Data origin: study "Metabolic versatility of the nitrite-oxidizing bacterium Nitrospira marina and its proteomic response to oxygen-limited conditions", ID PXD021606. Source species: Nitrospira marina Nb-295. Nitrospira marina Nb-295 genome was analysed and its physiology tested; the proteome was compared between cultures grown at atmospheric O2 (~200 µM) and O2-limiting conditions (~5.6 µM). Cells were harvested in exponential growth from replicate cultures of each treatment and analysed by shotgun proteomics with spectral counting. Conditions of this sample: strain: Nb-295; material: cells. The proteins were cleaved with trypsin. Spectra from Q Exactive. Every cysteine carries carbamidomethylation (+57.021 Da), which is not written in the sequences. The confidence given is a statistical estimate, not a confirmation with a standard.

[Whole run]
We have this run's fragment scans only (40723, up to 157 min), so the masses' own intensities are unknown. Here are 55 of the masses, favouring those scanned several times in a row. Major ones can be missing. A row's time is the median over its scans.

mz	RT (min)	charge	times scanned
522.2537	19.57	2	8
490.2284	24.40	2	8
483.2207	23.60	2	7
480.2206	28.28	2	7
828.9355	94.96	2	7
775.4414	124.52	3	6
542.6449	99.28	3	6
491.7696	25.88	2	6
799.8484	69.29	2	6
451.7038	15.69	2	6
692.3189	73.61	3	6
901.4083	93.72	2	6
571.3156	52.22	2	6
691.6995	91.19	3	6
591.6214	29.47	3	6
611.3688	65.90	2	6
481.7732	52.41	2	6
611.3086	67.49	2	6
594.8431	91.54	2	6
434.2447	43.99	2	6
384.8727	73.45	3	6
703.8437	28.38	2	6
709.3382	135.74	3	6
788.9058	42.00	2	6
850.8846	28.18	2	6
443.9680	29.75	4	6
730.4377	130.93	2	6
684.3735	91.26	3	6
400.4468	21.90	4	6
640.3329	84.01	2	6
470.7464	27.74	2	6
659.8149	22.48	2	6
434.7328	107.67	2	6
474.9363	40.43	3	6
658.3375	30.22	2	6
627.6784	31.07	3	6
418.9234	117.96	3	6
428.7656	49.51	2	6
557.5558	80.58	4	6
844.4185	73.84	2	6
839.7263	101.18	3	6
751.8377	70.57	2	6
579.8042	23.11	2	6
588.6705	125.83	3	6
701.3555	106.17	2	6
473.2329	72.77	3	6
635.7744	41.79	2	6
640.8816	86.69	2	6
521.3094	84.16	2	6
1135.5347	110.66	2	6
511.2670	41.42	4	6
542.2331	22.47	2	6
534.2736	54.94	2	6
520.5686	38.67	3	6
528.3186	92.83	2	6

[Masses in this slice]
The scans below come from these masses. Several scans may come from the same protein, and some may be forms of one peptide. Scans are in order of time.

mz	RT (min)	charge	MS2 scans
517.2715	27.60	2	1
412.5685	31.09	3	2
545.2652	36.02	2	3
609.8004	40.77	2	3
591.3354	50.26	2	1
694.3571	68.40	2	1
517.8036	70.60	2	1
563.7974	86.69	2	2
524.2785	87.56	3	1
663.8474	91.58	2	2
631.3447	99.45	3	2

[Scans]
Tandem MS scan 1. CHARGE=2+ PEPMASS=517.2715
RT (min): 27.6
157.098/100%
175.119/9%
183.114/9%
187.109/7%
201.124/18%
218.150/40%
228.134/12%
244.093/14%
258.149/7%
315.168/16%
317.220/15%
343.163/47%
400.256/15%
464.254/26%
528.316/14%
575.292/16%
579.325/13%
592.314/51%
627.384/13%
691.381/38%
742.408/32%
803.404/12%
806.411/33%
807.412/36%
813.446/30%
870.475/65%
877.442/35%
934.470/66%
Proposed peptide: VGAN(deam)VQM(ox)VAK
How sure: 50%
Runners-up: VGADVQMVSK (confidence 45%)
Another sequence also explains some of the peaks.
Source protein: UDP-glucose 6-dehydrogenase (udg, A0A0K2GIT0, Nitrospira moscoviensis), if the peptide is right
Assigned peaks for the leading candidate: 157.10 is b2 | 934.47 is y9 | 870.48 is y9-64 | 592.31 is y5 | 343.16 is b4 | 218.15 is y2 | 691.38 is y6 | 877.44 is y8 | 806.41 is y7 | 742.41 is y7-64 | 813.45 is y8-64 | 464.25 is y4 | 201.12 is y2-17 | 315.17 is a4 | 575.29 is y5-17 | 400.26 is y4-64 | 317.22 is y3 | 528.32 is y5-64 | 244.09 is int(GAN(deam)) | 627.38 is y6-64 | 228.13 is b3

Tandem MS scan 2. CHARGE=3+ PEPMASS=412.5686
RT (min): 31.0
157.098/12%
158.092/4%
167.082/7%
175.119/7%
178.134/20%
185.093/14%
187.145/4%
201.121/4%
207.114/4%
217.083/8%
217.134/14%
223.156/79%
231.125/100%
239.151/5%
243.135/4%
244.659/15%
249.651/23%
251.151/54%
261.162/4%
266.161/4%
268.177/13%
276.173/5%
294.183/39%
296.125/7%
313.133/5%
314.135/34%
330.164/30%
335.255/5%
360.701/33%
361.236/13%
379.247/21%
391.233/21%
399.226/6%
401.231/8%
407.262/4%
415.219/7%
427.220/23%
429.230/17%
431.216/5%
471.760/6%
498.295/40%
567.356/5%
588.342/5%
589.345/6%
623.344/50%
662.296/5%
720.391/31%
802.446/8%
Proposed peptide: HIKHPSELFK
How sure: 99%
Runners-up: none in contention
Source protein: Small ribosomal subunit protein bS1 (rpsA, A0A0K2G782, Nitrospira moscoviensis)
Assigned peaks: 223.16 is a2 | 251.15 is b2 | 623.34 is y5 | 498.30 is b4-18 | 294.18 is y2 | 314.14 is int(PSE) | 360.70 is y6^2 | 720.39 is y6 | 330.16 is int(SEL) | 249.65 is b4-18^2 | 427.22 is int(PSEL) | 379.25 is b3 | 429.23 is y7^2 | 185.09 is int(PS) | 361.24 is b3-18 | 157.10 is int(PS-28) | 217.08 is int(SE) | 415.22 is b7^2 | 167.08 is int(PS-18) | 296.13 is int(PSE-18) | 471.76 is b8^2 | 276.17 is y2-18 | 407.26 is y3 | 266.16 is int(KH) | 261.16 is int(LF) | 243.14 is int(EL)

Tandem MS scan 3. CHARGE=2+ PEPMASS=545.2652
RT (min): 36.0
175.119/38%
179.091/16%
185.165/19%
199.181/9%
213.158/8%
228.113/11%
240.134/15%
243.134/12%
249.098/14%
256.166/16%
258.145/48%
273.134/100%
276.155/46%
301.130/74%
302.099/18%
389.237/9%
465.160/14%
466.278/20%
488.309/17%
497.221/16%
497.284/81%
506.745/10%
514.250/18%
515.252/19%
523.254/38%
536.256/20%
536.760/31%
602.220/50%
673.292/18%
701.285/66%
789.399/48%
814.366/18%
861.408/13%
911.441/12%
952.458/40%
Proposed peptide: HYADDVLEK
How sure: 98%
Runners-up: none in contention
Source protein: Pyruvate carboxylase subunit B (pycB, A0A0K2G978, Nitrospira moscoviensis)
Assigned peaks: 273.13 is a2 | 301.13 is b2 | 701.29 is b6 | 602.22 is b5 | 789.40 is y7 | 258.15 is y2-18 | 276.16 is y2 | 952.46 is y8 | 536.76 is p-17^2 | 536.26 is p-18^2 | 185.17 is int(VL-28) | 814.37 is b7 | 302.10 is int(ADD) | 673.29 is a6 | 488.31 is y4 | 465.16 is int(YADD) | 243.13 is int(LE) | 389.24 is y3 | 213.16 is int(VL)

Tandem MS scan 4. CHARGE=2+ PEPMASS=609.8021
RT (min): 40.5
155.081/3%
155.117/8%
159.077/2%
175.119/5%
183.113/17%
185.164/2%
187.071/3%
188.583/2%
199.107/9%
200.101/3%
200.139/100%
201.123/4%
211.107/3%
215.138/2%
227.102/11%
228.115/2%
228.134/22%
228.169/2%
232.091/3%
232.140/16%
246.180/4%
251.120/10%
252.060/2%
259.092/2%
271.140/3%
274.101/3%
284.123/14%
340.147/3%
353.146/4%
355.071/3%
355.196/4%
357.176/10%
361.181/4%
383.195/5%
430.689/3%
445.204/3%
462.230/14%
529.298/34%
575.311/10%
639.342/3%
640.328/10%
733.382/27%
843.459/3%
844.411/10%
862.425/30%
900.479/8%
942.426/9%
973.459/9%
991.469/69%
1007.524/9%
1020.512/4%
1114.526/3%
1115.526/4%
Proposed peptide: NLEEGTITEGR
How sure: 99%
Runners-up: none in contention
Source protein: Small ribosomal subunit protein bS1 (rpsA, A0A0K2G782, Nitrospira moscoviensis)
Assigned peaks: 200.14 is a2 | 991.47 is y9 | 862.43 is y8 | 733.38 is y7 | 228.13 is b2 | 232.14 is y2 | 462.23 is y4 | 357.18 is b3 | 575.31 is y5 | 844.41 is y8-18 | 973.46 is y9-18 | 175.12 is y1 | 361.18 is y3 | 340.15 is b3-17 | 211.11 is b2-17 | 445.20 is y4-17 | 187.07 is int(EG) | 259.09 is int(EE) | 159.08 is int(GT) | 215.14 is int(TI)

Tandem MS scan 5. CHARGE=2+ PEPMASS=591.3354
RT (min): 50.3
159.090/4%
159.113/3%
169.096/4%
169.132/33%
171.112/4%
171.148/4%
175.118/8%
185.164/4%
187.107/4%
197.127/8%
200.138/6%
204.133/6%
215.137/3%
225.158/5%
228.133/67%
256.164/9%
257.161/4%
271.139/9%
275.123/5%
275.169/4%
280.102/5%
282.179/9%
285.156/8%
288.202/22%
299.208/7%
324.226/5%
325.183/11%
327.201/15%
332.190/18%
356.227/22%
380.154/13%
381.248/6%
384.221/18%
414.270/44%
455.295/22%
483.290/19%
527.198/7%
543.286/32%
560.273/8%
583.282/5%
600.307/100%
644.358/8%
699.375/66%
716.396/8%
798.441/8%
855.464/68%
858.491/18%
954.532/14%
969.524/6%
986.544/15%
Proposed peptide: GGIVGVVGPNGAGK
How sure: 99%
Runners-up: none in contention
Source protein: Energy-dependent translational throttle protein EttA (ettA, A0ABM8QRQ6, Nitrospira defluvii)
Assigned peaks: 600.31 is y7 | 855.46 is y10 | 228.13 is b3 | 699.38 is y8 | 543.29 is y6 | 356.23 is a5 | 455.30 is a6 | 483.29 is b6 | 332.19 is y4 | 384.22 is b5 | 327.20 is b4 | 954.53 is y11 | 256.16 is int(VGV) | 798.44 is y9 | 299.21 is a4 | 200.14 is a3 | 204.13 is y2 | 583.28 is y7-17 | 257.16 is y3-18 | 171.11 is int(GI) | 275.17 is y3 | 187.11 is y2-17

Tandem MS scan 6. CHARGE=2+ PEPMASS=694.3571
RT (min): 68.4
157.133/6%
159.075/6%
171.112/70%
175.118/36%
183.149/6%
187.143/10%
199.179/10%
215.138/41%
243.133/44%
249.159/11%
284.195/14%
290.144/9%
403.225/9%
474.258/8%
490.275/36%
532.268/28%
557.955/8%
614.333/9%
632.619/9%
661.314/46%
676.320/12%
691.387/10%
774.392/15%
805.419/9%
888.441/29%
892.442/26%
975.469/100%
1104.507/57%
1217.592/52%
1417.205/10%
Proposed peptide: AVLESNLEEIDR
How sure: 99%
Runners-up: none in contention
Source protein: histidine kinase (NSPZN2_11015, A0ABN7KTW9, Nitrospira defluvii)
Assigned peaks: 975.47 is y8 | 171.11 is b2 | 1104.51 is y9 | 1217.59 is y10 | 661.31 is y5 | 243.13 is int(LE) | 215.14 is int(LE-28) | 175.12 is y1 | 888.44 is y7 | 532.27 is y4 | 774.39 is y6 | 284.20 is b3 | 403.23 is y3 | 290.14 is y2

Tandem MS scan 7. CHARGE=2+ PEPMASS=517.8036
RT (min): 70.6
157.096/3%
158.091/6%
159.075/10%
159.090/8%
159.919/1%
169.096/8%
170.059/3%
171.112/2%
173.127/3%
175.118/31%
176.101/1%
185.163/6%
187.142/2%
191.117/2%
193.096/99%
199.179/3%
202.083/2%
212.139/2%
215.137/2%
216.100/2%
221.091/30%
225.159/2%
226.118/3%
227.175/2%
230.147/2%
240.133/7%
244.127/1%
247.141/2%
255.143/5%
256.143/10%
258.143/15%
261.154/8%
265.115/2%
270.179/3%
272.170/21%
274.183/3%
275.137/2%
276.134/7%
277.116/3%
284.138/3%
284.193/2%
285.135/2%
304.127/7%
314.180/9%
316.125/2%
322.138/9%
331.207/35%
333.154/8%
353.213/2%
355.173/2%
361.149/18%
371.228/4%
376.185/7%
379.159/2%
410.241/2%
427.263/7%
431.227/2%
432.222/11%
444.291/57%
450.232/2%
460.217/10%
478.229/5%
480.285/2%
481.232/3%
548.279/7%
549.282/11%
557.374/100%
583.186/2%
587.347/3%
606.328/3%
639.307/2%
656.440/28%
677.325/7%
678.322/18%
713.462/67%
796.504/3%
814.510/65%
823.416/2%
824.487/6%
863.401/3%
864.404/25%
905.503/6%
Proposed peptide: GYTGVILGVR
How sure: 99%
Runners-up: none in contention
Source protein: Sulfate adenylyltransferase subunit 2 (cysD, A0A0K2G762, Nitrospira moscoviensis)
Assigned peaks: 557.37 is y5 | 193.10 is a2 | 713.46 is y7 | 814.51 is y8 | 444.29 is y4 | 331.21 is y3 | 175.12 is y1 | 221.09 is b2 | 656.44 is y6 | 361.15 is b4-18 | 258.14 is int(TGV) | 159.08 is int(TG) | 460.22 is b5-18 | 322.14 is b3 | 314.18 is y3-17 | 304.13 is b3-18 | 240.13 is int(TGV-18) | 427.26 is y4-17 | 158.09 is y1-17 | 478.23 is b5 | 371.23 is int(TGVI) | 270.18 is int(GVI) | 199.18 is int(IL-28) | 157.10 is int(GV) | 274.18 is y2 | 796.50 is y8-18 | 227.18 is int(IL) | 450.23 is a5 | 480.29 is y9-18^2 | 265.12 is int(YT) | 171.11 is int(LG) | 379.16 is b4 | 284.19 is int(ILG)

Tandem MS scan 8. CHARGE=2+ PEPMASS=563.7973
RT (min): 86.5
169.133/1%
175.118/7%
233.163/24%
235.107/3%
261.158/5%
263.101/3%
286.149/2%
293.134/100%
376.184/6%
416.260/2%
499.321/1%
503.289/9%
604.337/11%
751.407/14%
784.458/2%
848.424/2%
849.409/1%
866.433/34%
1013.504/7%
Proposed peptide: LFDFTSIQR
How sure: 99%
Runners-up: none in contention
Source protein: Aminoglycoside phosphotransferase (NSPZN2_30104, A0ABM8RF14, Nitrospira defluvii)
Assigned peaks: 866.43 is y7 | 233.16 is a2 | 751.41 is y6 | 604.34 is y5 | 503.29 is y4 | 1013.50 is y8 | 175.12 is y1 | 376.18 is b3 | 261.16 is b2 | 263.10 is int(FD) | 235.11 is int(FD-28) | 416.26 is y3 | 848.42 is y7-18 | 286.15 is y2-17 | 849.41 is y7-17

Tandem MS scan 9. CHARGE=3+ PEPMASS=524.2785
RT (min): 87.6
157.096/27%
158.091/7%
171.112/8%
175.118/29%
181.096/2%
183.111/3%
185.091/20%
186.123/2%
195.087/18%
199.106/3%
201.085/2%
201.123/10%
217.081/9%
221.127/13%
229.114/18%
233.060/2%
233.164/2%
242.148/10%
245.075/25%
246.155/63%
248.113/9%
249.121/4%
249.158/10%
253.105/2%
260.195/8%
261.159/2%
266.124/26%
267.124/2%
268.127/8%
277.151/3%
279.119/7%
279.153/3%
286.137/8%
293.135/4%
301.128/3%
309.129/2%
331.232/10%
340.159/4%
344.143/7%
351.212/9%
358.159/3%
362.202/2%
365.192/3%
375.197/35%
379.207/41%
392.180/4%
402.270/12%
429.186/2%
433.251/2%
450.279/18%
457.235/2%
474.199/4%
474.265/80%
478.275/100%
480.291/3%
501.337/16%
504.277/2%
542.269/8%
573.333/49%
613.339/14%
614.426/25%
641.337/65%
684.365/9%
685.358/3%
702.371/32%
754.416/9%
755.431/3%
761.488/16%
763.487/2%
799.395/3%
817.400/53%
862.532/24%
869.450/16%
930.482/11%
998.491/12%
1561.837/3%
Proposed peptide: HGAIVYLDEVVEAR
How sure: 99%
Runners-up: none in contention
Source protein: Protein CbbQ (cbbQ, A0A0K2GIM7, Nitrospira moscoviensis)
Assigned peaks: 478.28 is b5 | 474.27 is y4 | 641.34 is b6 | 246.16 is y2 | 817.40 is y7 | 573.33 is y5 | 379.21 is b4 | 375.20 is y3 | 702.37 is y6 | 175.12 is y1 | 266.12 is b3 | 245.08 is int(DE) | 195.09 is b2 | 450.28 is a5 | 869.45 is b8 | 613.34 is a6 | 998.49 is b9 | 930.48 is y8 | 249.16 is int(YL-28) | 242.15 is int(GAI) | 351.21 is a4 | 248.11 is b3-18 | 684.37 is y6-18 | 217.08 is int(DE-28) | 754.42 is b7 | 344.14 is int(DEV) | 158.09 is y1-17 | 392.18 is int(YLD) | 358.16 is int(LDE) | 799.40 is y7-18 | 277.15 is int(YL) | 457.24 is y4-17 | 201.09 is int(EA)

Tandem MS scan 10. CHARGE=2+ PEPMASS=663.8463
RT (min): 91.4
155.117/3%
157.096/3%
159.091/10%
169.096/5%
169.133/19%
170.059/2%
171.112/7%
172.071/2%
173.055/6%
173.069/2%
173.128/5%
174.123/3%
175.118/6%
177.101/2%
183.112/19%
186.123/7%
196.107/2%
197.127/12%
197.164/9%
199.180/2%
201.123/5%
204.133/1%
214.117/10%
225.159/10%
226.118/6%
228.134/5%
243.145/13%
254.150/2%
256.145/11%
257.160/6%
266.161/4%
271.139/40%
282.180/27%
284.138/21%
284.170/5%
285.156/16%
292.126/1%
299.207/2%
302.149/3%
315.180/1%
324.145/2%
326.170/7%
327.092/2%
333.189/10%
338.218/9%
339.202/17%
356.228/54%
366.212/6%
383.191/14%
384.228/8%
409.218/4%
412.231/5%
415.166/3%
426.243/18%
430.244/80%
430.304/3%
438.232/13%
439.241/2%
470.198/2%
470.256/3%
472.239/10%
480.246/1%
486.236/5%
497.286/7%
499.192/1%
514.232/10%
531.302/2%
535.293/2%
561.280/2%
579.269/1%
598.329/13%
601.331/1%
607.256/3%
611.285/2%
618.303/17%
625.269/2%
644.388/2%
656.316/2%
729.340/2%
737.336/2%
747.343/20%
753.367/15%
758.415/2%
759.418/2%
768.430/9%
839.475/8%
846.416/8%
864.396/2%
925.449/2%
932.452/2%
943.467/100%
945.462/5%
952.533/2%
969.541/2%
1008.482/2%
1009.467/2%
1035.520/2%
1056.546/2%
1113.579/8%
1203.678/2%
Proposed peptide: GGVGLPVEGMPWK
How sure: 99%
Runners-up: none in contention
Source protein: Cytochrome c domain-containing protein (NIDE0903, D8PBQ8, Nitrospira defluvii)
Assigned peaks: 943.47 is y8 | 430.24 is y3 | 356.23 is a5 | 271.14 is b4 | 747.34 is y6 | 618.30 is y5 | 383.19 is int(PVEG) | 243.15 is a4 | 514.23 is int(PVEGM) | 159.09 is imm(W) | 214.12 is b3 | 472.24 is y8^2 | 333.19 is y2 | 384.23 is b5 | 846.42 is y7 | 1113.58 is y10 | 186.12 is a3 | 326.17 is int(PVE) | 366.21 is b5-18 | 412.23 is y3-18 | 415.17 is int(EGMP) | 729.34 is y6-18 | 1056.55 is y9 | 611.29 is int(PVEGMP) | 196.11 is b3-18 | 561.28 is y4 | 925.45 is y8-18 | 315.18 is y2-18

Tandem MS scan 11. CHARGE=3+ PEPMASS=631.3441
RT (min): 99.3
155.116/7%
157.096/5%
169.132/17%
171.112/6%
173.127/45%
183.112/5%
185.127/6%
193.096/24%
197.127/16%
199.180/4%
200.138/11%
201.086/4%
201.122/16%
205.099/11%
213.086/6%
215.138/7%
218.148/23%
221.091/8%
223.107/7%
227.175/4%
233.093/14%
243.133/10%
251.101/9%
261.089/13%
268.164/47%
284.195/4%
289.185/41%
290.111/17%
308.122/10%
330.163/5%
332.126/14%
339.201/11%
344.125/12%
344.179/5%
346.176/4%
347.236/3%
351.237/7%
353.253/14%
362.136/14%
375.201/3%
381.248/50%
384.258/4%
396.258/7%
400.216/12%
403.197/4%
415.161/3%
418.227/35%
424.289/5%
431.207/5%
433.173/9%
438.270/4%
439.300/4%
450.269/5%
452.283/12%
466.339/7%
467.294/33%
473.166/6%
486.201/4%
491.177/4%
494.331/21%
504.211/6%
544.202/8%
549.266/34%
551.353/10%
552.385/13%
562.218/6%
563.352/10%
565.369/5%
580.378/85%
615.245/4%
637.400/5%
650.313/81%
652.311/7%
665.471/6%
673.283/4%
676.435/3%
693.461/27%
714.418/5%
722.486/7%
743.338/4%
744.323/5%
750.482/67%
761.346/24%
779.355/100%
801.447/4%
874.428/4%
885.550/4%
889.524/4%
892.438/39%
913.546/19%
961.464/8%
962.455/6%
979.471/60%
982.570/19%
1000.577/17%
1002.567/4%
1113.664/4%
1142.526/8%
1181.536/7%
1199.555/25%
Proposed peptide: not identified

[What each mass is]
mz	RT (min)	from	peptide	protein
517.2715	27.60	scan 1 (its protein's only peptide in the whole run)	VGAN(deam)VQM(ox)VAK (uncertain)	udg, if the peptide is right (rests on one peptide)
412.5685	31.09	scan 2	HIKHPSELFK	rpsA
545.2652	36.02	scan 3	HYADDVLEK	pycB
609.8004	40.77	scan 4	NLEEGTITEGR	rpsA
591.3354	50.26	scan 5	GGIVGVVGPNGAGK	ettA
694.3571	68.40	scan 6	AVLESNLEEIDR	histidine kinase (A0ABN7KTW9)
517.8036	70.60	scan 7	GYTGVILGVR	cysD
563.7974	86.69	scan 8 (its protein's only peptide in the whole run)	LFDFTSIQR	Aminoglycoside phosphotransferase (A0ABM8RF14) (rests on one peptide)
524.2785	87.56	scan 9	HGAIVYLDEVVEAR	cbbQ
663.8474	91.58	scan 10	GGVGLPVEGMPWK	Cytochrome c domain-containing protein (D8PBQ8)
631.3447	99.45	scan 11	unlabelled	-

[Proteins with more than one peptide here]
- Scans 2 and 4: 2 peptides of Small ribosomal subunit protein bS1 (rpsA, A0A0K2G782, Nitrospira moscoviensis). These scans cover residues 27-37 and 409-418 of its 569 residues.